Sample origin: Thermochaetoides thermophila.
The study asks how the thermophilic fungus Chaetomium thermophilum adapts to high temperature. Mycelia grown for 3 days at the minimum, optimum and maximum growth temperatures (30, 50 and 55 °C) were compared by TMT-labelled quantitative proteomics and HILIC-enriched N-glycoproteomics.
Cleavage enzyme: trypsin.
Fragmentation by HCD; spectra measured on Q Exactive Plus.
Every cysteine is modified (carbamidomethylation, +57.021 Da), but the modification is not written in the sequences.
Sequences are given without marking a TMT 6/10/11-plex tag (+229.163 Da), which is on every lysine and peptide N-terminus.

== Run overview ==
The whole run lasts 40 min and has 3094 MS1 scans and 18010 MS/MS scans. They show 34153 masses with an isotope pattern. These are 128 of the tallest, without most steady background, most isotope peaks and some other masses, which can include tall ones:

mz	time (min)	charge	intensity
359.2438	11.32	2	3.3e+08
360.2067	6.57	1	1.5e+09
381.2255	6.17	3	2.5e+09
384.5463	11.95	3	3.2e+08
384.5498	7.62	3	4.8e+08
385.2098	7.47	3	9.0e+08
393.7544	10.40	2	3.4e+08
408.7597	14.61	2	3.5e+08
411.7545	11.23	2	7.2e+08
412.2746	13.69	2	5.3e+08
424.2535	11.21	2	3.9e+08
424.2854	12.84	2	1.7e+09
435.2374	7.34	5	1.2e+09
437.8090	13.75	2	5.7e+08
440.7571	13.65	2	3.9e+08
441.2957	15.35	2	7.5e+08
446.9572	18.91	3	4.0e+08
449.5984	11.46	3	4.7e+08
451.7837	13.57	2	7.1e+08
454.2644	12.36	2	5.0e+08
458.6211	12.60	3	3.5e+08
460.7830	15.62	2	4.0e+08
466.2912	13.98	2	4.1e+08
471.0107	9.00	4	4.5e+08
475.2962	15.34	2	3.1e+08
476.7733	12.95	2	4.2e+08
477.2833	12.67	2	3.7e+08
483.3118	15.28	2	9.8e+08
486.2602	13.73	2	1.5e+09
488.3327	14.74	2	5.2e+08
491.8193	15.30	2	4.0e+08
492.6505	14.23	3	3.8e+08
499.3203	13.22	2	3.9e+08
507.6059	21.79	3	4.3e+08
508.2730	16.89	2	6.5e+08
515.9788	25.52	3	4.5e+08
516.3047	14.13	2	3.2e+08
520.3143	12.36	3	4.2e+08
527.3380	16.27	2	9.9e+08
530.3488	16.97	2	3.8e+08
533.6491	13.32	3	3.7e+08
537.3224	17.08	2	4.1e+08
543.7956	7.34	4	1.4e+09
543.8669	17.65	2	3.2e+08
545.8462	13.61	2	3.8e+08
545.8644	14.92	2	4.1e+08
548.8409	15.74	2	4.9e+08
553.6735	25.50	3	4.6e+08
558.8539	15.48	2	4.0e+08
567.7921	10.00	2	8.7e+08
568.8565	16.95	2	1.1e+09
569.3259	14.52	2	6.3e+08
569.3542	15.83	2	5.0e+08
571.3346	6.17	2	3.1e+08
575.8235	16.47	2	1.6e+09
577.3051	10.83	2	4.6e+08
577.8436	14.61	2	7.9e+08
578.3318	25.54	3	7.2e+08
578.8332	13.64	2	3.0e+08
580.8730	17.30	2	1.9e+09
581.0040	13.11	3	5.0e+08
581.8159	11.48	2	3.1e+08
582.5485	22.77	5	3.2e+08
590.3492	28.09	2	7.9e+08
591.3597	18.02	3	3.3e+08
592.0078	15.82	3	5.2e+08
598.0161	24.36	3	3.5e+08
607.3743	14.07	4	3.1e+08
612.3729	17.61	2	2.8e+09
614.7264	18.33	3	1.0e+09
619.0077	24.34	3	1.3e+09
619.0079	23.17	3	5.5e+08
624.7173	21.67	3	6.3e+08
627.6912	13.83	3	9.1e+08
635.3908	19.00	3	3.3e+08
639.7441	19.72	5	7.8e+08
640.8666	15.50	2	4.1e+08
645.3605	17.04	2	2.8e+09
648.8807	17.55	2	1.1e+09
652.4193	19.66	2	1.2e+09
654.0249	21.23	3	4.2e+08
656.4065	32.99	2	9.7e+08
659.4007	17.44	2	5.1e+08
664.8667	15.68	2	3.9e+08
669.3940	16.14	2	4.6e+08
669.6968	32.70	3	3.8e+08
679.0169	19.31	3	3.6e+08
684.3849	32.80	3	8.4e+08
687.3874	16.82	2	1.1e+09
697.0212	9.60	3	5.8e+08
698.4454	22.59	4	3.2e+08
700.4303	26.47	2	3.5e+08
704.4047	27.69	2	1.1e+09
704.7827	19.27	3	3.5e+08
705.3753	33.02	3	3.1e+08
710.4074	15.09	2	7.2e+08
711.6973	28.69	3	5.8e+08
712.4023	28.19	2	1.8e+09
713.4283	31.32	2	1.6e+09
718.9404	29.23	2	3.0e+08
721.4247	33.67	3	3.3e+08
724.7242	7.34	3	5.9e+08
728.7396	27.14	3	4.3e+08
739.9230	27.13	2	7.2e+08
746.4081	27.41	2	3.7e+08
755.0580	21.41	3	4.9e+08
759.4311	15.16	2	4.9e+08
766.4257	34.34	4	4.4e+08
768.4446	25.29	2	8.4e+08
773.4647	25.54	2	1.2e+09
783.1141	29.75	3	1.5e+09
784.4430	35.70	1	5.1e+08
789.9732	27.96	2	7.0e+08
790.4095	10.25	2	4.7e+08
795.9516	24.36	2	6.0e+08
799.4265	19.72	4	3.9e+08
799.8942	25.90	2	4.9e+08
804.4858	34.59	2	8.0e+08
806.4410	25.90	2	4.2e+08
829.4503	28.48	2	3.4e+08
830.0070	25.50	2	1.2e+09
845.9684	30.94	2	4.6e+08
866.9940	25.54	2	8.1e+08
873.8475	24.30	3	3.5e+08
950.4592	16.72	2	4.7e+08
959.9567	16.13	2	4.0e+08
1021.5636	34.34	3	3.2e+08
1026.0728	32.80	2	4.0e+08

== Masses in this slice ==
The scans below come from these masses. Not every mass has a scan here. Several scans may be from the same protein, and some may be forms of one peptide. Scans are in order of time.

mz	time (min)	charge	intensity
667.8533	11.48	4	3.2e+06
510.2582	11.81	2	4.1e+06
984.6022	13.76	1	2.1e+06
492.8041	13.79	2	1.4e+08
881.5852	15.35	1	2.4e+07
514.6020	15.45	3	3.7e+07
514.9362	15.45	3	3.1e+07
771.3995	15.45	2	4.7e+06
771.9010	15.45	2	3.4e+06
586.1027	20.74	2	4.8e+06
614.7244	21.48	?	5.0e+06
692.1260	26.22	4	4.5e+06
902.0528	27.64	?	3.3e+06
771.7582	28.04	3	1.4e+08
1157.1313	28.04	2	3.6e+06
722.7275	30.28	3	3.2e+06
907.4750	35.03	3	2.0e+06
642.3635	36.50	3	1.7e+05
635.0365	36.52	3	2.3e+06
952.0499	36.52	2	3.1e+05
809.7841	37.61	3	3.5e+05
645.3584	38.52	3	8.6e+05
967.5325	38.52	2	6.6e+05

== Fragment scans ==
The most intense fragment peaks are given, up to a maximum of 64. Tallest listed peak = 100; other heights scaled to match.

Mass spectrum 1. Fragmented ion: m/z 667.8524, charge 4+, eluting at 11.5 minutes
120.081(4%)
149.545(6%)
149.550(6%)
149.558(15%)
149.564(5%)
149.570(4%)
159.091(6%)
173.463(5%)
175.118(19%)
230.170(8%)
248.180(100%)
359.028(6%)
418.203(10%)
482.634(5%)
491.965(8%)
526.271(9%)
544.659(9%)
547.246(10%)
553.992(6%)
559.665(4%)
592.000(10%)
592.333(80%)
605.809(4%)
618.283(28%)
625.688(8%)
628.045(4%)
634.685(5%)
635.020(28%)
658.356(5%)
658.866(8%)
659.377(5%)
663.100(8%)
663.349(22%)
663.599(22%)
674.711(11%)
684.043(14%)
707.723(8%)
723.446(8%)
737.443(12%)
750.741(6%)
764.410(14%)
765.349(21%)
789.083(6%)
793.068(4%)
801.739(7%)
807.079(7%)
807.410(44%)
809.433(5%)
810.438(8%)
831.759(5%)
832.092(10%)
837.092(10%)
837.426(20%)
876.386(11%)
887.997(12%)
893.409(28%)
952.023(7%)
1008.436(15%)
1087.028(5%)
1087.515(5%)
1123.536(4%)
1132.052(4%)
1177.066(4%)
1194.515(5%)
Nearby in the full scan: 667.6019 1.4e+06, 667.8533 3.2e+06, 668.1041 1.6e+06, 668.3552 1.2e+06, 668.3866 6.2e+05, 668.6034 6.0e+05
Rank 1: unidentified

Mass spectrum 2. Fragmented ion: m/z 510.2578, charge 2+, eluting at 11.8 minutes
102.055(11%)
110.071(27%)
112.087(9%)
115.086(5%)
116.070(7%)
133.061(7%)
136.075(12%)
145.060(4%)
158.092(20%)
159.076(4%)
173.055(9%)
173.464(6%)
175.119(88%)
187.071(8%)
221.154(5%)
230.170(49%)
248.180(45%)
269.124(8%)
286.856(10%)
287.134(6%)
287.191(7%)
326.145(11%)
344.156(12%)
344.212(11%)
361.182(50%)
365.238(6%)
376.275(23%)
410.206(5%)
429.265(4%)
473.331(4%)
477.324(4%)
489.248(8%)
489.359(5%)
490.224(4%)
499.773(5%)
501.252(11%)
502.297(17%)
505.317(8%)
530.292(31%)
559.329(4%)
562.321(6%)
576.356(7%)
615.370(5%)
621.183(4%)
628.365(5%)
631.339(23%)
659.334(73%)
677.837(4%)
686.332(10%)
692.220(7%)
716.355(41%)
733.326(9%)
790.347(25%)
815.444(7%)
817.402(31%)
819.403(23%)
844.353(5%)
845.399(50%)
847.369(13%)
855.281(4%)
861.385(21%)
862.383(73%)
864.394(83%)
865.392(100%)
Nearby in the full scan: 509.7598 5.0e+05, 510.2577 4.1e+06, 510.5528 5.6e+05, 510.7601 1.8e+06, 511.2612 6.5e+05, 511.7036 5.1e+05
Rank 1: GGWEGER
Match confidence: near certain
Other possibilities: none found
From: Mannosyltransferase (CTHT_0053460, G0SDY6, Chaetomium thermophilum)
Assignments:
102.055(11%) = immonium E
110.071(27%) = ?
112.087(9%) = immonium R-NH3
115.086(5%) = ?
116.070(7%) = ?
133.061(7%) = ?
136.075(12%) = ?
145.060(4%) = ?
158.092(20%) = y1-NH3
159.076(4%) = ?
173.055(9%) = ?
173.464(6%) = ?
175.119(88%) = y1
187.071(8%) = ?
221.154(5%) = ?
230.170(49%) = cleaved tag
248.180(45%) = ?
269.124(8%) = ?
286.856(10%) = ?
287.134(6%) = y2-NH3
287.191(7%) = b1
326.145(11%) = ?
344.156(12%) = y3-NH3
344.212(11%) = b2
361.182(50%) = y3
365.238(6%) = ?
376.275(23%) = ?
410.206(5%) = ?
429.265(4%) = ?
473.331(4%) = ?
477.324(4%) = ?
489.248(8%) = ?
489.359(5%) = ?
490.224(4%) = y4
499.773(5%) = ?
501.252(11%) = precursor-H2O^2
502.297(17%) = a3
505.317(8%) = ?
530.292(31%) = b3
559.329(4%) = ?
562.321(6%) = ?
576.356(7%) = ?
615.370(5%) = ?
621.183(4%) = ?
628.365(5%) = ?
631.339(23%) = a4
659.334(73%) = b4
677.837(4%) = ?
686.332(10%) = ?
692.220(7%) = ?
716.355(41%) = b5
733.326(9%) = y6
790.347(25%) = ?
815.444(7%) = ?
817.402(31%) = a6
819.403(23%) = ?
844.353(5%) = ?
845.399(50%) = b6
847.369(13%) = ?
855.281(4%) = ?
861.385(21%) = ?
862.383(73%) = ?
864.394(83%) = ?
865.392(100%) = ?

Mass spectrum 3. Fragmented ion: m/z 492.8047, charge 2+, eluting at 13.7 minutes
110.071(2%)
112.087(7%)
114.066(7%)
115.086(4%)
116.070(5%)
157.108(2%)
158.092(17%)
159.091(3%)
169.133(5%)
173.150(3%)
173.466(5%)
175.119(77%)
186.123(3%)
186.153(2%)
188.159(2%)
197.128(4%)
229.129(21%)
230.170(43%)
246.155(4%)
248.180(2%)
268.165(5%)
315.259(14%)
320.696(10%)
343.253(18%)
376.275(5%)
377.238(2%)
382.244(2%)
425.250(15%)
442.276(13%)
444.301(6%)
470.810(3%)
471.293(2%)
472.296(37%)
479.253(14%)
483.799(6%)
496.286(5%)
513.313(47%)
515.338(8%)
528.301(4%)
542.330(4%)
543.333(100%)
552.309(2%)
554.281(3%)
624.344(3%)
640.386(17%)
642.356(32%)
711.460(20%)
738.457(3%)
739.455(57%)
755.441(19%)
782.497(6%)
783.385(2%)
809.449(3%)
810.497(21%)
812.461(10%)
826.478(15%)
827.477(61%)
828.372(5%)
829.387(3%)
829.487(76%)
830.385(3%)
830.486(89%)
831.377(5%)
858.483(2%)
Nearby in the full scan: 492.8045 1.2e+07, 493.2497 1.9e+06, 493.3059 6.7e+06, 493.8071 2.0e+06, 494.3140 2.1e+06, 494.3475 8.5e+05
Rank 1: LEAPVAR
Match confidence: near certain
Other possibilities: none found
From: 2-oxoisovalerate dehydrogenase subunit beta, mitochondrial (CTHT_0041430, P9WF02, Chaetomium thermophilum)
Assignments:
110.071(2%) = ?
112.087(7%) = immonium R-NH3
114.066(7%) = ?
115.086(4%) = ?
116.070(5%) = ?
157.108(2%) = y1-H2O
158.092(17%) = y1-NH3
159.091(3%) = ?
169.133(5%) = internal PV-CO
173.150(3%) = ?
173.466(5%) = ?
175.119(77%) = y1
186.123(3%) = ?
186.153(2%) = ?
188.159(2%) = ?
197.128(4%) = internal PV
229.129(21%) = y2-NH3
230.170(43%) = cleaved tag
246.155(4%) = y2
248.180(2%) = ?
268.165(5%) = internal APV
315.259(14%) = a1
320.696(10%) = ?
343.253(18%) = b1
376.275(5%) = ?
377.238(2%) = ?
382.244(2%) = ?
425.250(15%) = y4-NH3
442.276(13%) = y4
444.301(6%) = a2
470.810(3%) = ?
471.293(2%) = ?
472.296(37%) = b2
479.253(14%) = ?
483.799(6%) = precursor-H2O^2
496.286(5%) = y5-NH3
513.313(47%) = y5
515.338(8%) = a3
528.301(4%) = ?
542.330(4%) = ?
543.333(100%) = b3
552.309(2%) = ?
554.281(3%) = ?
624.344(3%) = y6-H2O
640.386(17%) = b4
642.356(32%) = y6
711.460(20%) = a5
738.457(3%) = ?
739.455(57%) = b5
755.441(19%) = ?
782.497(6%) = a6
783.385(2%) = ?
809.449(3%) = ?
810.497(21%) = b6
812.461(10%) = ?
826.478(15%) = ?
827.477(61%) = ?
828.372(5%) = ?
829.387(3%) = ?
829.487(76%) = ?
830.385(3%) = ?
830.486(89%) = ?
831.377(5%) = ?
858.483(2%) = ?

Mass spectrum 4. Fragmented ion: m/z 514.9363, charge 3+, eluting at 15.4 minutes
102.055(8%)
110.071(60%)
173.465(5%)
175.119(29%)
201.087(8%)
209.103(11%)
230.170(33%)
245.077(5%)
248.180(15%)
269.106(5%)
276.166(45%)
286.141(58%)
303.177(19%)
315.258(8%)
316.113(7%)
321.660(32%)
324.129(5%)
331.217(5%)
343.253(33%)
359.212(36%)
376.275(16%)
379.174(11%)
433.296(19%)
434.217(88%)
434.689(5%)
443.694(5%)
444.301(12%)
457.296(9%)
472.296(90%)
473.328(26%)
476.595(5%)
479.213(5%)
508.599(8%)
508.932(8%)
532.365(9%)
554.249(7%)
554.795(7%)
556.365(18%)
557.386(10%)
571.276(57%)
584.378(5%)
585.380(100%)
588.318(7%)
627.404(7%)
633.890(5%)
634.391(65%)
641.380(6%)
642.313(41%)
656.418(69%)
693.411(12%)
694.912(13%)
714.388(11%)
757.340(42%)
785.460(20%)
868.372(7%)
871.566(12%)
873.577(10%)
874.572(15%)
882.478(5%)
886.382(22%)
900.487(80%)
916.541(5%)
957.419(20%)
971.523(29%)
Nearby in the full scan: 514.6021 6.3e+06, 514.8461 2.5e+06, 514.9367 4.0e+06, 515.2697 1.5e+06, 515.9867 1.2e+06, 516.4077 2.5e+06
Rank 1: ELLAEDAHMQR at M+1
Match confidence: near certain
Other possibilities: none found
From: UPF0045 protein ECM15-like protein (CTHT_0024790, G0S5M4, Chaetomium thermophilum)
Assignments:
102.055(8%) = immonium E
110.071(60%) = immonium H
173.465(5%) = ?
175.119(29%) = y1
201.087(8%) = internal AE
209.103(11%) = internal AH
230.170(33%) = cleaved tag
245.077(5%) = internal ED
248.180(15%) = ?
269.106(5%) = internal HM
276.166(45%) = ?
286.141(58%) = y4^2
303.177(19%) = y2
315.258(8%) = ?
316.113(7%) = internal AED
321.660(32%) = y5^2
324.129(5%) = internal DAH
331.217(5%) = a1
343.253(33%) = ?
359.212(36%) = b1
376.275(16%) = ?
379.174(11%) = y6^2
433.296(19%) = ?
434.217(88%) = y3
434.689(5%) = y7-H2O^2
443.694(5%) = y7^2
444.301(12%) = a2
457.296(9%) = ?
472.296(90%) = b2
473.328(26%) = ?
476.595(5%) = ?
479.213(5%) = y8^2
508.599(8%) = precursor-H2O^3
508.932(8%) = precursor-NH3^3
532.365(9%) = ?
554.249(7%) = y4-NH3
554.795(7%) = b8^2
556.365(18%) = ?
557.386(10%) = a3
571.276(57%) = y4
584.378(5%) = ?
585.380(100%) = b3
588.318(7%) = ?
627.404(7%) = ?
633.890(5%) = ?
634.391(65%) = ?
641.380(6%) = ?
642.313(41%) = y5
656.418(69%) = b4
693.411(12%) = ?
694.912(13%) = ?
714.388(11%) = ?
757.340(42%) = y6
785.460(20%) = b5
868.372(7%) = y7-H2O
871.566(12%) = ?
873.577(10%) = ?
874.572(15%) = ?
882.478(5%) = b6-H2O
886.382(22%) = y7
900.487(80%) = b6
916.541(5%) = ?
957.419(20%) = y8
971.523(29%) = b7

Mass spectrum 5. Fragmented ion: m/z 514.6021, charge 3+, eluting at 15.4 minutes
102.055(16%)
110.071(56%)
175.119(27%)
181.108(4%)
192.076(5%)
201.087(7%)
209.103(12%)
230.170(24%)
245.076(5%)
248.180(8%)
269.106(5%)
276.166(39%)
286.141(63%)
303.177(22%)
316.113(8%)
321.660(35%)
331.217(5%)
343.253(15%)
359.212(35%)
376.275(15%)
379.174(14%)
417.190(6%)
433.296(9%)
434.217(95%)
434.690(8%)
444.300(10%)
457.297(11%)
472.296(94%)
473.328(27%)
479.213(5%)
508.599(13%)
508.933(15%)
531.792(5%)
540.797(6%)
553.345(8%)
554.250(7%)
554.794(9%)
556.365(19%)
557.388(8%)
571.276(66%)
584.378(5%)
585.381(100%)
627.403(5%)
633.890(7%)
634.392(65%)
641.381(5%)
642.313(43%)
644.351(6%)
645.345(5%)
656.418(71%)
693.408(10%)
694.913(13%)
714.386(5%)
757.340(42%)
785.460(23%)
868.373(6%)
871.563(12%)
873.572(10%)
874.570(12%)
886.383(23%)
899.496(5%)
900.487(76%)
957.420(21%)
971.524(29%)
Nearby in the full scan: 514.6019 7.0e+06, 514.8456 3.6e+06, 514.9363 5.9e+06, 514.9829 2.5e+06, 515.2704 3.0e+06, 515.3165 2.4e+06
Rank 1: ELLAEDAHMQR
Match confidence: near certain
Other possibilities: none found
From: UPF0045 protein ECM15-like protein (CTHT_0024790, G0S5M4, Chaetomium thermophilum)
Assignments:
102.055(16%) = immonium E
110.071(56%) = immonium H
175.119(27%) = y1
181.108(4%) = internal AH-CO
192.076(5%) = ?
201.087(7%) = internal AE
209.103(12%) = internal AH
230.170(24%) = cleaved tag
245.076(5%) = internal ED
248.180(8%) = ?
269.106(5%) = internal HM
276.166(39%) = ?
286.141(63%) = y4^2
303.177(22%) = y2
316.113(8%) = internal AED
321.660(35%) = y5^2
331.217(5%) = a1
343.253(15%) = ?
359.212(35%) = b1
376.275(15%) = ?
379.174(14%) = y6^2
417.190(6%) = y3-NH3
433.296(9%) = ?
434.217(95%) = y3
434.690(8%) = y7-H2O^2
444.300(10%) = a2
457.297(11%) = ?
472.296(94%) = b2
473.328(27%) = ?
479.213(5%) = y8^2
508.599(13%) = precursor-H2O^3
508.933(15%) = precursor-H2O^3 isotope
531.792(5%) = ?
540.797(6%) = ?
553.345(8%) = ?
554.250(7%) = y4-NH3
554.794(9%) = b8^2
556.365(19%) = ?
557.388(8%) = a3
571.276(66%) = y4
584.378(5%) = ?
585.381(100%) = b3
627.403(5%) = ?
633.890(7%) = ?
634.392(65%) = ?
641.381(5%) = ?
642.313(43%) = y5
644.351(6%) = ?
645.345(5%) = ?
656.418(71%) = b4
693.408(10%) = ?
694.913(13%) = ?
714.386(5%) = ?
757.340(42%) = y6
785.460(23%) = b5
868.373(6%) = y7-H2O
871.563(12%) = ?
873.572(10%) = ?
874.570(12%) = ?
886.383(23%) = y7
899.496(5%) = ?
900.487(76%) = b6
957.420(21%) = y8
971.524(29%) = b7

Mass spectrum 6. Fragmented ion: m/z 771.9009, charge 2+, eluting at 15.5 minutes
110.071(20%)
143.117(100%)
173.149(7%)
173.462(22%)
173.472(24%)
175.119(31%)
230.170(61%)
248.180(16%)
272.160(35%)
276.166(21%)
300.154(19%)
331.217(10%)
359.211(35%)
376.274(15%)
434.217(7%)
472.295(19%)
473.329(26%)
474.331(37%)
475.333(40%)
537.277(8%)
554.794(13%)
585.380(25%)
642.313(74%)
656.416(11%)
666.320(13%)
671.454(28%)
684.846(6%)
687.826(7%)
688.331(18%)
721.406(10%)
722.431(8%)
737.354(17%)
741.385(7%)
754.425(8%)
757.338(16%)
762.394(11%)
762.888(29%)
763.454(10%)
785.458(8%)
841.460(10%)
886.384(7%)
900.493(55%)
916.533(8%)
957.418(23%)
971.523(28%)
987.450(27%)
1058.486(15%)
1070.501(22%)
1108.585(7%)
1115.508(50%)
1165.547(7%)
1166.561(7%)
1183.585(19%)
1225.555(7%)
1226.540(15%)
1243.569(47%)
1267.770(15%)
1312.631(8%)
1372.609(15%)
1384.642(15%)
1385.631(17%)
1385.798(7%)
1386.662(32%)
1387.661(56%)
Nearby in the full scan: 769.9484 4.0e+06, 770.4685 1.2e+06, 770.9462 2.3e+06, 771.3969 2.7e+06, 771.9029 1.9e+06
Rank 1: ELLAEDAHMQR at M+1
Match confidence: near certain
Other possibilities: none found
From: UPF0045 protein ECM15-like protein (CTHT_0024790, G0S5M4, Chaetomium thermophilum)
Assignments:
110.071(20%) = immonium H
143.117(100%) = ?
173.149(7%) = ?
173.462(22%) = ?
173.472(24%) = ?
175.119(31%) = y1
230.170(61%) = cleaved tag
248.180(16%) = ?
272.160(35%) = ?
276.166(21%) = ?
300.154(19%) = ?
331.217(10%) = a1
359.211(35%) = b1
376.274(15%) = ?
434.217(7%) = y3
472.295(19%) = b2
473.329(26%) = ?
474.331(37%) = ?
475.333(40%) = ?
537.277(8%) = ?
554.794(13%) = b8^2
585.380(25%) = b3
642.313(74%) = y5
656.416(11%) = b4
666.320(13%) = ?
671.454(28%) = ?
684.846(6%) = ?
687.826(7%) = ?
688.331(18%) = ?
721.406(10%) = ?
722.431(8%) = ?
737.354(17%) = ?
741.385(7%) = ?
754.425(8%) = ?
757.338(16%) = y6
762.394(11%) = precursor-H2O^2
762.888(29%) = precursor-NH3^2
763.454(10%) = ?
785.458(8%) = b5
841.460(10%) = ?
886.384(7%) = y7
900.493(55%) = b6
916.533(8%) = ?
957.418(23%) = y8
971.523(28%) = b7
987.450(27%) = ?
1058.486(15%) = ?
1070.501(22%) = y9
1108.585(7%) = b8
1115.508(50%) = ?
1165.547(7%) = ?
1166.561(7%) = y10-NH3
1183.585(19%) = y10
1225.555(7%) = ?
1226.540(15%) = ?
1243.569(47%) = ?
1267.770(15%) = ?
1312.631(8%) = ?
1372.609(15%) = ?
1384.642(15%) = ?
1385.631(17%) = ?
1385.798(7%) = ?
1386.662(32%) = ?
1387.661(56%) = ?

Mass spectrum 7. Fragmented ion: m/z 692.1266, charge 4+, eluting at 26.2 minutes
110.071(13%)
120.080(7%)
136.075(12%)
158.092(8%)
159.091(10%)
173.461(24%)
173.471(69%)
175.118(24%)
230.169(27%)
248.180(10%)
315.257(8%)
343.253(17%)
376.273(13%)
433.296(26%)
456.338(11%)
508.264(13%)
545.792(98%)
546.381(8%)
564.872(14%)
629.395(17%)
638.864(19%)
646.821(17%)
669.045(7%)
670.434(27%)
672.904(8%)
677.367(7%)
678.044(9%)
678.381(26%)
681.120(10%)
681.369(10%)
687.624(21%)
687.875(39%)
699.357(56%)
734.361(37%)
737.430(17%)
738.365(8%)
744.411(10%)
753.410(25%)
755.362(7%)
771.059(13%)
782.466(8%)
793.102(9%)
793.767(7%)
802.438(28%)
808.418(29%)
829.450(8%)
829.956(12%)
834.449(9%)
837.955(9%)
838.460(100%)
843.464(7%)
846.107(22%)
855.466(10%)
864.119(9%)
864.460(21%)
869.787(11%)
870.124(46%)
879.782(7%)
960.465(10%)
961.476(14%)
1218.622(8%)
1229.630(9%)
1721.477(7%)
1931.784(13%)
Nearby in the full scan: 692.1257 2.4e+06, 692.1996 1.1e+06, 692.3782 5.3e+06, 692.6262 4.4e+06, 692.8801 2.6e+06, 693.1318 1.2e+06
Rank 1: LLVDKTESESDLSRPEFWR
Match confidence: near certain
Other possibilities: none found
From: Mannosyltransferase (CTHT_0053460, G0SDY6, Chaetomium thermophilum)
Assignments:
110.071(13%) = ?
120.080(7%) = immonium F
136.075(12%) = ?
158.092(8%) = y1-NH3
159.091(10%) = immonium W
173.461(24%) = ?
173.471(69%) = ?
175.118(24%) = y1
230.169(27%) = cleaved tag
248.180(10%) = ?
315.257(8%) = a1
343.253(17%) = b1
376.273(13%) = ?
433.296(26%) = ?
456.338(11%) = b2
508.264(13%) = y3
545.792(98%) = y8^2
546.381(8%) = ?
564.872(14%) = b6^2
629.395(17%) = b7^2
638.864(19%) = ?
646.821(17%) = y10^2
669.045(7%) = ?
670.434(27%) = b4
672.904(8%) = b8^2
677.367(7%) = ?
678.044(9%) = b14^3
678.381(26%) = ?
681.120(10%) = ?
681.369(10%) = ?
687.624(21%) = precursor-H2O^4
687.875(39%) = precursor-NH3^4
699.357(56%) = y15^3
734.361(37%) = y5
737.430(17%) = b9^2
738.365(8%) = ?
744.411(10%) = ?
753.410(25%) = b16^3
755.362(7%) = ?
771.059(13%) = ?
782.466(8%) = ?
793.102(9%) = ?
793.767(7%) = ?
802.438(28%) = b17^3
808.418(29%) = y18^3
829.450(8%) = b11-H2O^2
829.956(12%) = b11-H2O^2 isotope
834.449(9%) = ?
837.955(9%) = ?
838.460(100%) = b11^2
843.464(7%) = ?
846.107(22%) = ?
855.466(10%) = ?
864.119(9%) = ?
864.460(21%) = b18^3
869.787(11%) = ?
870.124(46%) = ?
879.782(7%) = ?
960.465(10%) = y7-NH3
961.476(14%) = ?
1218.622(8%) = ?
1229.630(9%) = ?
1721.477(7%) = ?
1931.784(13%) = ?

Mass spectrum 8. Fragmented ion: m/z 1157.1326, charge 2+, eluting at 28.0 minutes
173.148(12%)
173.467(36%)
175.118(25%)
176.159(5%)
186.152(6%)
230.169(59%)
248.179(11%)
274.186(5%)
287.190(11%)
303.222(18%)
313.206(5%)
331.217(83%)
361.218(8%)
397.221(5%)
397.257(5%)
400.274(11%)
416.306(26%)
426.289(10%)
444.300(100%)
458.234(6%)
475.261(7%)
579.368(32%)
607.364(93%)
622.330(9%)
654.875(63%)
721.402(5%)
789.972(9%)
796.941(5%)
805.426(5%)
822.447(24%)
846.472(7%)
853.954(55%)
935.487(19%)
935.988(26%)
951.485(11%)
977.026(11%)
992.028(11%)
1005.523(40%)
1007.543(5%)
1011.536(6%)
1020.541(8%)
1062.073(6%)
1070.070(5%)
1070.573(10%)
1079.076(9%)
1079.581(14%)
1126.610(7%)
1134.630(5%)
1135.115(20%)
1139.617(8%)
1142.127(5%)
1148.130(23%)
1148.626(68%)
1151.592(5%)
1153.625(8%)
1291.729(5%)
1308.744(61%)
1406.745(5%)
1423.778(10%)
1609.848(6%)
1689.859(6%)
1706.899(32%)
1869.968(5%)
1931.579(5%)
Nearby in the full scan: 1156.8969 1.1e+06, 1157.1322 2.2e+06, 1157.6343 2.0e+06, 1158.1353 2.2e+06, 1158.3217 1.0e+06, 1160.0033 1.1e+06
Rank 1: TIYPWDKETVFNSVR
Match confidence: near certain
Other possibilities: none found
From: 2-oxoisovalerate dehydrogenase subunit beta, mitochondrial (CTHT_0041430, P9WF02, Chaetomium thermophilum)
Assignments:
173.148(12%) = ?
173.467(36%) = ?
175.118(25%) = y1
176.159(5%) = ?
186.152(6%) = ?
230.169(59%) = cleaved tag
248.179(11%) = ?
274.186(5%) = y2
287.190(11%) = ?
303.222(18%) = a1
313.206(5%) = ?
331.217(83%) = b1
361.218(8%) = y3
397.221(5%) = ?
397.257(5%) = ?
400.274(11%) = ?
416.306(26%) = a2
426.289(10%) = b2-H2O
444.300(100%) = b2
458.234(6%) = y4-NH3
475.261(7%) = y4
579.368(32%) = a3
607.364(93%) = b3
622.330(9%) = y5
654.875(63%) = y9^2
721.402(5%) = y6
789.972(9%) = ?
796.941(5%) = b9^2
805.426(5%) = y11^2
822.447(24%) = y7
846.472(7%) = b10^2
853.954(55%) = y12^2
935.487(19%) = y13^2
935.988(26%) = y13^2 isotope
951.485(11%) = y8
977.026(11%) = b12^2
992.028(11%) = y14^2
1005.523(40%) = b6
1007.543(5%) = ?
1011.536(6%) = b13-H2O^2
1020.541(8%) = b13^2
1062.073(6%) = ?
1070.070(5%) = b14^2
1070.573(10%) = b14^2 isotope
1079.076(9%) = ?
1079.581(14%) = ?
1126.610(7%) = ?
1134.630(5%) = ?
1135.115(20%) = ?
1139.617(8%) = ?
1142.127(5%) = ?
1148.130(23%) = precursor-H2O^2
1148.626(68%) = precursor-NH3^2
1151.592(5%) = ?
1153.625(8%) = ?
1291.729(5%) = y9-NH3
1308.744(61%) = y9
1406.745(5%) = y10-NH3
1423.778(10%) = y10
1609.848(6%) = y11
1689.859(6%) = ?
1706.899(32%) = y12
1869.968(5%) = y13
1931.579(5%) = ?

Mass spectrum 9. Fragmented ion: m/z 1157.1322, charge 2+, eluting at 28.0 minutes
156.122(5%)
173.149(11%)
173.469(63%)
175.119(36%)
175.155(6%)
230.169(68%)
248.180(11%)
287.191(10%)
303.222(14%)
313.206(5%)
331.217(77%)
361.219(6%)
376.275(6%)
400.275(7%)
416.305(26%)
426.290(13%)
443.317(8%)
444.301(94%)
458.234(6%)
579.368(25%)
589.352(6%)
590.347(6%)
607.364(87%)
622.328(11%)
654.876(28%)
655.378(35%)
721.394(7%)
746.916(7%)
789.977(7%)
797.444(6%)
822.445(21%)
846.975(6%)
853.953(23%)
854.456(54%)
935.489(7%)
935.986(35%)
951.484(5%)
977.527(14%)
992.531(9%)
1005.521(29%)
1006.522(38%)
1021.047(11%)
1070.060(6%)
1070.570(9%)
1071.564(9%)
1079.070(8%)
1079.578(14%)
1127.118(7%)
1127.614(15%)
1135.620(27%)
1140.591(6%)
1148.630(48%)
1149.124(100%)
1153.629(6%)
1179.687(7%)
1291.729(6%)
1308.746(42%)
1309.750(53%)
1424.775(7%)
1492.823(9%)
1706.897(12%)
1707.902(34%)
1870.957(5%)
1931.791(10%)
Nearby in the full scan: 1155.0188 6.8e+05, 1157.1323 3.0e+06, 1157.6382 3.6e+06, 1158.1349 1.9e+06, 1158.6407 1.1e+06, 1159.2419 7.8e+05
Same precursor as scan 8 and at about the same time. The peaks in common include scan 8's y6, y7, y8, y9, y9^2, y12, y12^2 and y13^2.
Rank 1: TIYPWDKETVFNSVR
Match confidence: near certain
Other possibilities: none found
From: 2-oxoisovalerate dehydrogenase subunit beta, mitochondrial (CTHT_0041430, P9WF02, Chaetomium thermophilum)
Assignments:
156.122(5%) = ?
173.149(11%) = ?
173.469(63%) = ?
175.119(36%) = y1
175.155(6%) = ?
230.169(68%) = cleaved tag
248.180(11%) = ?
287.191(10%) = ?
303.222(14%) = a1
313.206(5%) = ?
331.217(77%) = b1
361.219(6%) = y3
376.275(6%) = ?
400.275(7%) = ?
416.305(26%) = a2
426.290(13%) = b2-H2O
443.317(8%) = ?
444.301(94%) = b2
458.234(6%) = y4-NH3
579.368(25%) = a3
589.352(6%) = b3-H2O
590.347(6%) = ?
607.364(87%) = b3
622.328(11%) = y5
654.876(28%) = y9^2
655.378(35%) = y9^2 isotope
721.394(7%) = y6
746.916(7%) = ?
789.977(7%) = ?
797.444(6%) = ?
822.445(21%) = y7
846.975(6%) = ?
853.953(23%) = y12^2
854.456(54%) = ?
935.489(7%) = y13^2
935.986(35%) = ?
951.484(5%) = y8
977.527(14%) = a6
992.531(9%) = ?
1005.521(29%) = b6
1006.522(38%) = ?
1021.047(11%) = ?
1070.060(6%) = ?
1070.570(9%) = ?
1071.564(9%) = ?
1079.070(8%) = ?
1079.578(14%) = ?
1127.118(7%) = ?
1127.614(15%) = ?
1135.620(27%) = ?
1140.591(6%) = ?
1148.630(48%) = precursor-NH3^2
1149.124(100%) = precursor-NH3^2 isotope
1153.629(6%) = ?
1179.687(7%) = ?
1291.729(6%) = y9-NH3
1308.746(42%) = y9
1309.750(53%) = y9 isotope
1424.775(7%) = ?
1492.823(9%) = ?
1706.897(12%) = y12
1707.902(34%) = ?
1870.957(5%) = ?
1931.791(10%) = ?

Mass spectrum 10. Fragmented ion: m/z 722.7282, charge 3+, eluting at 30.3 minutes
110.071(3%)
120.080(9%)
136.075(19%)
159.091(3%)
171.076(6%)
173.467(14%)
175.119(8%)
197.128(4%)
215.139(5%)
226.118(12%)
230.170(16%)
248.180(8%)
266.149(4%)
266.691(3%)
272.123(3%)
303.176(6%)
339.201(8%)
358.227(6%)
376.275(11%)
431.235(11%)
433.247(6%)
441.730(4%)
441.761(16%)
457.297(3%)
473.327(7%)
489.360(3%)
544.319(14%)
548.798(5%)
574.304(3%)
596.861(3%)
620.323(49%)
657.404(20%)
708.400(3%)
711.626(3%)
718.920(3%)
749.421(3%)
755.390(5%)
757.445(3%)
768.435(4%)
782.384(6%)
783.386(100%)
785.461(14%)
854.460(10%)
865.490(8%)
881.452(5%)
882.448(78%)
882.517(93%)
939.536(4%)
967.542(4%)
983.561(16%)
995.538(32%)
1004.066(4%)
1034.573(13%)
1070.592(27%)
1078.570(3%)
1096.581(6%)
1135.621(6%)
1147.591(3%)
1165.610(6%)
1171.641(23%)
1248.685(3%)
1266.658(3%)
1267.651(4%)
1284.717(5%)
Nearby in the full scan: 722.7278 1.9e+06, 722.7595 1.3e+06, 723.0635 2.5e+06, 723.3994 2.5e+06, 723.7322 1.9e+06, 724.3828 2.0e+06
Rank 1: QFDYVLTSTPQLLQQR
Match confidence: near certain
Other possibilities: none found
From: Mannosyltransferase (CTHT_0053460, G0SDY6, Chaetomium thermophilum)
Assignments:
110.071(3%) = ?
120.080(9%) = immonium F
136.075(19%) = immonium Y
159.091(3%) = ?
171.076(6%) = ?
173.467(14%) = ?
175.119(8%) = y1
197.128(4%) = internal LT-H2O
215.139(5%) = internal LT
226.118(12%) = internal PQ
230.170(16%) = cleaved tag
248.180(8%) = ?
266.149(4%) = ?
266.691(3%) = ?
272.123(3%) = ?
303.176(6%) = y2
339.201(8%) = internal PQL
358.227(6%) = b1
376.275(11%) = ?
431.235(11%) = y3
433.247(6%) = y7-NH3^2
441.730(4%) = ?
441.761(16%) = y7^2
457.297(3%) = ?
473.327(7%) = ?
489.360(3%) = ?
544.319(14%) = y4
548.798(5%) = ?
574.304(3%) = ?
596.861(3%) = ?
620.323(49%) = b3
657.404(20%) = y5
708.400(3%) = internal PQLLQQ
711.626(3%) = ?
718.920(3%) = ?
749.421(3%) = ?
755.390(5%) = a4
757.445(3%) = ?
768.435(4%) = y6-NH3
782.384(6%) = ?
783.386(100%) = b4
785.461(14%) = y6
854.460(10%) = a5
865.490(8%) = y7-NH3
881.452(5%) = ?
882.448(78%) = b5
882.517(93%) = y7
939.536(4%) = ?
967.542(4%) = a6
983.561(16%) = y8
995.538(32%) = b6
1004.066(4%) = ?
1034.573(13%) = ?
1070.592(27%) = y9
1078.570(3%) = b7-H2O
1096.581(6%) = b7
1135.621(6%) = ?
1147.591(3%) = ?
1165.610(6%) = b8-H2O
1171.641(23%) = y10
1248.685(3%) = ?
1266.658(3%) = b9-H2O
1267.651(4%) = b9-H2O isotope
1284.717(5%) = y11

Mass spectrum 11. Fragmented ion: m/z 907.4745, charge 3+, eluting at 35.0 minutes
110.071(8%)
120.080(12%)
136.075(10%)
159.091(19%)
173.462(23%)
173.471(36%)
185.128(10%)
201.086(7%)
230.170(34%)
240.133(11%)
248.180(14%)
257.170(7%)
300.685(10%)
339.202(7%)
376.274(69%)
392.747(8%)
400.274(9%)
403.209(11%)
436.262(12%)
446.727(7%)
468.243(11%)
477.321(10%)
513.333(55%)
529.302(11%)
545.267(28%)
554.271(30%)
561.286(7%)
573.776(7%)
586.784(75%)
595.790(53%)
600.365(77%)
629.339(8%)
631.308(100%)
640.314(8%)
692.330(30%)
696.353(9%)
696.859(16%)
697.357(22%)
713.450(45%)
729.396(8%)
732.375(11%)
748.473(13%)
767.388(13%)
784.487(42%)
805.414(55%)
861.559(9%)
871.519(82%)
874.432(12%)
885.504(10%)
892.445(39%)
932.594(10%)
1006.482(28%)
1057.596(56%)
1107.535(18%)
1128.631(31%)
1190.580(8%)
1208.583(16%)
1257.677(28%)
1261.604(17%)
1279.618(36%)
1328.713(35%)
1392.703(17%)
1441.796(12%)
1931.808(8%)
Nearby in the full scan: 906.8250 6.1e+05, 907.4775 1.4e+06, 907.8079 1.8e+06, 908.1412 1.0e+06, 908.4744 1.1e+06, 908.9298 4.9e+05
Rank 1: unknown

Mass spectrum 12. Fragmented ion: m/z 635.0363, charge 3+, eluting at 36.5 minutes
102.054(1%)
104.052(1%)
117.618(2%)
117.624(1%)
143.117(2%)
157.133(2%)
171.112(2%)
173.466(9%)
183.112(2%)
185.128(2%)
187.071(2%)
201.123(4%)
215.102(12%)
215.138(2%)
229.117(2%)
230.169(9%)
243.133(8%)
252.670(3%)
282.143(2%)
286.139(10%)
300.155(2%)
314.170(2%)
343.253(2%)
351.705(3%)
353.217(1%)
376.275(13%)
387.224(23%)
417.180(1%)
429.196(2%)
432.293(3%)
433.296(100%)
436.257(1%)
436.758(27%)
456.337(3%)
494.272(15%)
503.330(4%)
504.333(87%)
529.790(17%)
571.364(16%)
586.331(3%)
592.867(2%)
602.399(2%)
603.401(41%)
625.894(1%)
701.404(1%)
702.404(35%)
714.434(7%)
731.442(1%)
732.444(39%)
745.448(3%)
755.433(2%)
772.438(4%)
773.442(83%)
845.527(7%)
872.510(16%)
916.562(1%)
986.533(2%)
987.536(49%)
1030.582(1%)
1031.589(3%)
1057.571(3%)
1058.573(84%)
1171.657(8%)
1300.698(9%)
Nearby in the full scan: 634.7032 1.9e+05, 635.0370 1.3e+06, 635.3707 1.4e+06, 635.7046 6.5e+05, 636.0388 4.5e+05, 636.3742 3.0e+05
Rank 1: LLDMAVDAIEVAGK
Match confidence: near certain
Other possibilities: none found
From: Uncharacterized protein (CTHT_0058290, G0SCS8, Chaetomium thermophilum)
Assignments:
102.054(1%) = immonium E
104.052(1%) = immonium M
117.618(2%) = ?
117.624(1%) = ?
143.117(2%) = internal AV-CO
157.133(2%) = internal AI-CO
171.112(2%) = internal AV
173.466(9%) = ?
183.112(2%) = ?
185.128(2%) = internal AI
187.071(2%) = internal DA
201.123(4%) = internal LD-CO
215.102(12%) = internal VD
215.138(2%) = internal IE-CO
229.117(2%) = internal LD
230.169(9%) = cleaved tag
243.133(8%) = internal IE
252.670(3%) = y3^2
282.143(2%) = ?
286.139(10%) = internal AVD
300.155(2%) = internal DAI
314.170(2%) = internal AIE
343.253(2%) = b1
351.705(3%) = ?
353.217(1%) = ?
376.275(13%) = y1
387.224(23%) = ?
417.180(1%) = internal DMAV
429.196(2%) = internal DAIE
432.293(3%) = ?
433.296(100%) = y2
436.257(1%) = ?
436.758(27%) = ?
456.337(3%) = b2
494.272(15%) = ?
503.330(4%) = ?
504.333(87%) = y3
529.790(17%) = ?
571.364(16%) = b3
586.331(3%) = ?
592.867(2%) = ?
602.399(2%) = ?
603.401(41%) = y4
625.894(1%) = ?
701.404(1%) = ?
702.404(35%) = b4
714.434(7%) = y5-H2O
731.442(1%) = ?
732.444(39%) = y5
745.448(3%) = a5
755.433(2%) = b5-H2O
772.438(4%) = ?
773.442(83%) = b5
845.527(7%) = y6
872.510(16%) = b6
916.562(1%) = y7
986.533(2%) = ?
987.536(49%) = b7
1030.582(1%) = a8
1031.589(3%) = y8
1057.571(3%) = ?
1058.573(84%) = b8
1171.657(8%) = b9
1300.698(9%) = b10

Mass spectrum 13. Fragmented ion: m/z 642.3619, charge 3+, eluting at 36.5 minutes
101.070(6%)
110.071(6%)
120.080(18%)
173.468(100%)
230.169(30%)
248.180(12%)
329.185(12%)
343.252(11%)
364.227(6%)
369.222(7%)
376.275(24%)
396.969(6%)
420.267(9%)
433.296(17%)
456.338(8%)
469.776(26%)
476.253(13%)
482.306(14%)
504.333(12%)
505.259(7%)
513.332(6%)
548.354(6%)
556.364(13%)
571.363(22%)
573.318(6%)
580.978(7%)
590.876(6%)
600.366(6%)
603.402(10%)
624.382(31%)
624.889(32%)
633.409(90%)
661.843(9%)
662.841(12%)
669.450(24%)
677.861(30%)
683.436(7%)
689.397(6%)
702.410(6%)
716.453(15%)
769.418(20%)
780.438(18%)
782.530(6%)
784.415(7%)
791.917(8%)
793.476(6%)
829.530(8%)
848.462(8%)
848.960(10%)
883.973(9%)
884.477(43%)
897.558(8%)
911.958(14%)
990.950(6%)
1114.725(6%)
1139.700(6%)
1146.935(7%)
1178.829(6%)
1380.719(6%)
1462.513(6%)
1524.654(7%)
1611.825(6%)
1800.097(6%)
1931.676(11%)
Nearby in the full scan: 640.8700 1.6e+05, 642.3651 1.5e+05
Against scan 12, the neutral mass is about 21.98 Da heavier. Recurring here: that scan's b1, b2, b3, b4, y1, y2, y3 and y4.
Rank 1: LLDMAVDAIEVAGK plus a sodium ion in place of a proton (+21.982 Da), site not determined
Match confidence: very likely
Other possibilities: none found
From: Uncharacterized protein (CTHT_0058290, G0SCS8, Chaetomium thermophilum)
Assignments:
101.070(6%) = ?
110.071(6%) = ?
120.080(18%) = ?
173.468(100%) = ?
230.169(30%) = cleaved tag
248.180(12%) = ?
329.185(12%) = ?
343.252(11%) = b1
364.227(6%) = ?
369.222(7%) = ?
376.275(24%) = y1
396.969(6%) = ?
420.267(9%) = ?
433.296(17%) = y2
456.338(8%) = b2
469.776(26%) = y7^2
476.253(13%) = ?
482.306(14%) = ?
504.333(12%) = y3
505.259(7%) = ?
513.332(6%) = ?
548.354(6%) = ?
556.364(13%) = ?
571.363(22%) = b3
573.318(6%) = ?
580.978(7%) = ?
590.876(6%) = ?
600.366(6%) = ?
603.402(10%) = y4
624.382(31%) = ?
624.889(32%) = ?
633.409(90%) = ?
661.843(9%) = ?
662.841(12%) = ?
669.450(24%) = ?
677.861(30%) = y11^2
683.436(7%) = ?
689.397(6%) = ?
702.410(6%) = b4
716.453(15%) = ?
769.418(20%) = ?
780.438(18%) = ?
782.530(6%) = ?
784.415(7%) = ?
791.917(8%) = y13^2
793.476(6%) = ?
829.530(8%) = ?
848.462(8%) = ?
848.960(10%) = ?
883.973(9%) = ?
884.477(43%) = ?
897.558(8%) = ?
911.958(14%) = ?
990.950(6%) = ?
1114.725(6%) = ?
1139.700(6%) = ?
1146.935(7%) = ?
1178.829(6%) = ?
1380.719(6%) = ?
1462.513(6%) = ?
1524.654(7%) = ?
1611.825(6%) = ?
1800.097(6%) = ?
1931.676(11%) = ?

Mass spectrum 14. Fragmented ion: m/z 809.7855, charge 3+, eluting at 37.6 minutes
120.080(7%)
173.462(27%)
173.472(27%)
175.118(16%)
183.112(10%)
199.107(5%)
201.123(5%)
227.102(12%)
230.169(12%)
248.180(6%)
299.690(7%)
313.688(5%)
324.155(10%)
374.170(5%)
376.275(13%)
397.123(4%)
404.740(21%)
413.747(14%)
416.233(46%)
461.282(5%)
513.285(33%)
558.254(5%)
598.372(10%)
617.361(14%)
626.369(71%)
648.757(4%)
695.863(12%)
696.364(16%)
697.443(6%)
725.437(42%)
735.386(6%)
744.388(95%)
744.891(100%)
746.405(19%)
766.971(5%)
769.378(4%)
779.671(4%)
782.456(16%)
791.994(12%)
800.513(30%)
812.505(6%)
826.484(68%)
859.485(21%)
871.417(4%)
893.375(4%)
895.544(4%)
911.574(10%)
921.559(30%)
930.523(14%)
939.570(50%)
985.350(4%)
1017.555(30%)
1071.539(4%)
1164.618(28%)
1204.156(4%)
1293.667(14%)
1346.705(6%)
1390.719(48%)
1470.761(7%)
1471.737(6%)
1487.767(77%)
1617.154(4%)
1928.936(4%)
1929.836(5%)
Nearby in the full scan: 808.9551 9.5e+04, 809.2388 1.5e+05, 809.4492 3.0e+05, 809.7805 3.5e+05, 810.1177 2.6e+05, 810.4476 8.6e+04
Rank 1: unknown

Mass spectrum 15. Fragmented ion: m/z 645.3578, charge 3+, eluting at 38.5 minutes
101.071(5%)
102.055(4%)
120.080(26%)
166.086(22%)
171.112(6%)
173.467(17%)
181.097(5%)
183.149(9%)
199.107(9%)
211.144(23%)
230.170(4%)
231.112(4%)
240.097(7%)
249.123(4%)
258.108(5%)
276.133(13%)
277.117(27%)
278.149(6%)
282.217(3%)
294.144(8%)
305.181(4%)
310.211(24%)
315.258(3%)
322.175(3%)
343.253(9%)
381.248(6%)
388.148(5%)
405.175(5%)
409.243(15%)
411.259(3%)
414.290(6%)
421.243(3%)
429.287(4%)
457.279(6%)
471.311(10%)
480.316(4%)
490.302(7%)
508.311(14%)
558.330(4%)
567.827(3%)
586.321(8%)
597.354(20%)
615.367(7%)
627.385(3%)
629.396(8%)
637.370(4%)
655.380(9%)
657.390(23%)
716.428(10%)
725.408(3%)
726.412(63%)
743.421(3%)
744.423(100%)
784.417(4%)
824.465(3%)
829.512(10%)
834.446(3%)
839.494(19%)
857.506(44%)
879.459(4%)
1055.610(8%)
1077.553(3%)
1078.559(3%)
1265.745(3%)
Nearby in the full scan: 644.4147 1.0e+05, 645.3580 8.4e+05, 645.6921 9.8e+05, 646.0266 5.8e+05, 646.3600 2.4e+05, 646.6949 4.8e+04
Rank 1: IAGWSIPTPLVFEQF
Match confidence: near certain
Other possibilities: none found
From: 2-oxoisovalerate dehydrogenase subunit beta, mitochondrial (CTHT_0041430, P9WF02, Chaetomium thermophilum)
Assignments:
101.071(5%) = immonium Q
102.055(4%) = immonium E
120.080(26%) = immonium F
166.086(22%) = y1
171.112(6%) = internal PT-CO
173.467(17%) = ?
181.097(5%) = internal PT-H2O
183.149(9%) = internal IP-CO
199.107(9%) = internal PT
211.144(23%) = internal IP
230.170(4%) = cleaved tag
231.112(4%) = ?
240.097(7%) = internal EQ-H2O
249.123(4%) = ?
258.108(5%) = internal EQ
276.133(13%) = y2-H2O
277.117(27%) = y2-NH3
278.149(6%) = ?
282.217(3%) = ?
294.144(8%) = y2
305.181(4%) = ?
310.211(24%) = internal PLV
315.258(3%) = a1
322.175(3%) = ?
343.253(9%) = b1
381.248(6%) = ?
388.148(5%) = ?
405.175(5%) = y3-H2O
409.243(15%) = internal IPTP
411.259(3%) = internal TPLV
414.290(6%) = b2
421.243(3%) = ?
429.287(4%) = ?
457.279(6%) = internal PLVF
471.311(10%) = b3
480.316(4%) = ?
490.302(7%) = ?
508.311(14%) = internal PTPLV
558.330(4%) = ?
567.827(3%) = ?
586.321(8%) = internal PLVFE
597.354(20%) = ?
615.367(7%) = ?
627.385(3%) = ?
629.396(8%) = a4
637.370(4%) = ?
655.380(9%) = internal PTPLVF
657.390(23%) = b4
716.428(10%) = a5
725.408(3%) = ?
726.412(63%) = b5-H2O
743.421(3%) = ?
744.423(100%) = b5
784.417(4%) = ?
824.465(3%) = ?
829.512(10%) = a6
834.446(3%) = ?
839.494(19%) = b6-H2O
857.506(44%) = b6
879.459(4%) = y7
1055.610(8%) = b8
1077.553(3%) = y9
1078.559(3%) = y9 isotope
1265.745(3%) = b10

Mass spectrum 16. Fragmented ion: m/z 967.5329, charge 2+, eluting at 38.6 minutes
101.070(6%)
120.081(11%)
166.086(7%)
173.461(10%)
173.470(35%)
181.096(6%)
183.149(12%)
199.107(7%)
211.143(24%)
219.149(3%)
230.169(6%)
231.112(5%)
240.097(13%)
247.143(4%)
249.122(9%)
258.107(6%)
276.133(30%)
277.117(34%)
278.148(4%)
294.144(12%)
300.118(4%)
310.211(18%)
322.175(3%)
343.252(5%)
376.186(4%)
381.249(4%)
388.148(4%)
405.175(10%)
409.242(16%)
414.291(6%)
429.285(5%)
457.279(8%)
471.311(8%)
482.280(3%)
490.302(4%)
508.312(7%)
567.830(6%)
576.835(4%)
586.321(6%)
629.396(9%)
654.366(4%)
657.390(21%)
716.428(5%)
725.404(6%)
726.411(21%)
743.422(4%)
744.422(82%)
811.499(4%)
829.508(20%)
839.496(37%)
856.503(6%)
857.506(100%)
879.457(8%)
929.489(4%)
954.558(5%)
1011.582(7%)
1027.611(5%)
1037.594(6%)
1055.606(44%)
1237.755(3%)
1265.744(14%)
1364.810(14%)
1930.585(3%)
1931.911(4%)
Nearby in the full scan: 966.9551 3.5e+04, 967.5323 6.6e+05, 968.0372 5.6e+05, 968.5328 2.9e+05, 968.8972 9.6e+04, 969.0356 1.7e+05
The same neutral mass as scan 15, at another charge and at about the same time. Shared peaks include that scan's b4, b5, b6, b8, b10, y1, y2 and y7.
Rank 1: IAGWSIPTPLVFEQF
Match confidence: near certain
Other possibilities: none found
From: 2-oxoisovalerate dehydrogenase subunit beta, mitochondrial (CTHT_0041430, P9WF02, Chaetomium thermophilum)
Assignments:
101.070(6%) = immonium Q
120.081(11%) = immonium F
166.086(7%) = y1
173.461(10%) = ?
173.470(35%) = ?
181.096(6%) = internal PT-H2O
183.149(12%) = internal IP-CO
199.107(7%) = internal PT
211.143(24%) = internal IP
219.149(3%) = internal VF-CO
230.169(6%) = cleaved tag
231.112(5%) = ?
240.097(13%) = internal EQ-H2O
247.143(4%) = internal VF
249.122(9%) = ?
258.107(6%) = internal EQ
276.133(30%) = y2-H2O
277.117(34%) = y2-NH3
278.148(4%) = ?
294.144(12%) = y2
300.118(4%) = ?
310.211(18%) = internal PLV
322.175(3%) = ?
343.252(5%) = b1
376.186(4%) = internal VFE
381.249(4%) = ?
388.148(4%) = ?
405.175(10%) = y3-H2O
409.242(16%) = internal IPTP
414.291(6%) = b2
429.285(5%) = ?
457.279(8%) = internal PLVF
471.311(8%) = b3
482.280(3%) = ?
490.302(4%) = ?
508.312(7%) = internal PTPLV
567.830(6%) = ?
576.835(4%) = ?
586.321(6%) = internal PLVFE
629.396(9%) = a4
654.366(4%) = ?
657.390(21%) = b4
716.428(5%) = a5
725.404(6%) = ?
726.411(21%) = b5-H2O
743.422(4%) = ?
744.422(82%) = b5
811.499(4%) = ?
829.508(20%) = a6
839.496(37%) = b6-H2O
856.503(6%) = ?
857.506(100%) = b6
879.457(8%) = y7
929.489(4%) = ?
954.558(5%) = b7
1011.582(7%) = ?
1027.611(5%) = a8
1037.594(6%) = b8-H2O
1055.606(44%) = b8
1237.755(3%) = ?
1265.744(14%) = b10
1364.810(14%) = b11
1930.585(3%) = ?
1931.911(4%) = ?

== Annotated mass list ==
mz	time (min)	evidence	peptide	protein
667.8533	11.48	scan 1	unlabelled	-
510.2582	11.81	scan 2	GGWEGER	Mannosyltransferase (G0SDY6)
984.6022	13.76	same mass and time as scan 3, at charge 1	LEAPVAR	CTHT_0041430
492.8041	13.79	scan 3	LEAPVAR	CTHT_0041430
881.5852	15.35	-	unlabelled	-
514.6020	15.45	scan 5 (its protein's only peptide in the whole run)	ELLAEDAHMQR	UPF0045 protein ECM15-like protein (G0S5M4) (rests on one peptide)
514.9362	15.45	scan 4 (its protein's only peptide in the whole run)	ELLAEDAHMQR at M+1	UPF0045 protein ECM15-like protein (G0S5M4) (rests on one peptide)
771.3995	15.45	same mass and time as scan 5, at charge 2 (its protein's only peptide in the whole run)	ELLAEDAHMQR	UPF0045 protein ECM15-like protein (G0S5M4) (rests on one peptide)
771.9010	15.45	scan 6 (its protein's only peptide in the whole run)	ELLAEDAHMQR at M+1	UPF0045 protein ECM15-like protein (G0S5M4) (rests on one peptide)
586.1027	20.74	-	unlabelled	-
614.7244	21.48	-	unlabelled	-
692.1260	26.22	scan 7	LLVDKTESESDLSRPEFWR	Mannosyltransferase (G0SDY6)
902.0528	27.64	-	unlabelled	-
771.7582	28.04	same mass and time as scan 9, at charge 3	TIYPWDKETVFNSVR	CTHT_0041430
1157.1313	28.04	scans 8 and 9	TIYPWDKETVFNSVR	CTHT_0041430
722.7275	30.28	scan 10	QFDYVLTSTPQLLQQR	Mannosyltransferase (G0SDY6)
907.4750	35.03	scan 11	unlabelled	-
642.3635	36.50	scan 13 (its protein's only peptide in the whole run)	LLDMAVDAIEVAGK, carrying a sodium ion in place of a proton (+21.982 Da) at an undetermined site	Uncharacterized protein (G0SCS8) (rests on one peptide)
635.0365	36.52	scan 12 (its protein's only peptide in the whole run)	LLDMAVDAIEVAGK	Uncharacterized protein (G0SCS8) (rests on one peptide)
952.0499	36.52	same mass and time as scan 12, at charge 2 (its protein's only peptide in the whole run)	LLDMAVDAIEVAGK	Uncharacterized protein (G0SCS8) (rests on one peptide)
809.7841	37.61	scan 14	unlabelled	-
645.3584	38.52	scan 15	IAGWSIPTPLVFEQF	CTHT_0041430
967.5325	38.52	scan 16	IAGWSIPTPLVFEQF	CTHT_0041430

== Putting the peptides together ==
- Scans 2, 7 and 10: 3 peptides of Mannosyltransferase (CTHT_0053460, G0SDY6, Chaetomium thermophilum). These scans cover residues 482-516 and 603-609 of its 615 residues.
- Scans 3, 8, 9, 15 and 16: 3 peptides of 2-oxoisovalerate dehydrogenase subunit beta, mitochondrial (CTHT_0041430, P9WF02, Chaetomium thermophilum). These scans cover residues 322-336 and 371-392 of its 469 residues.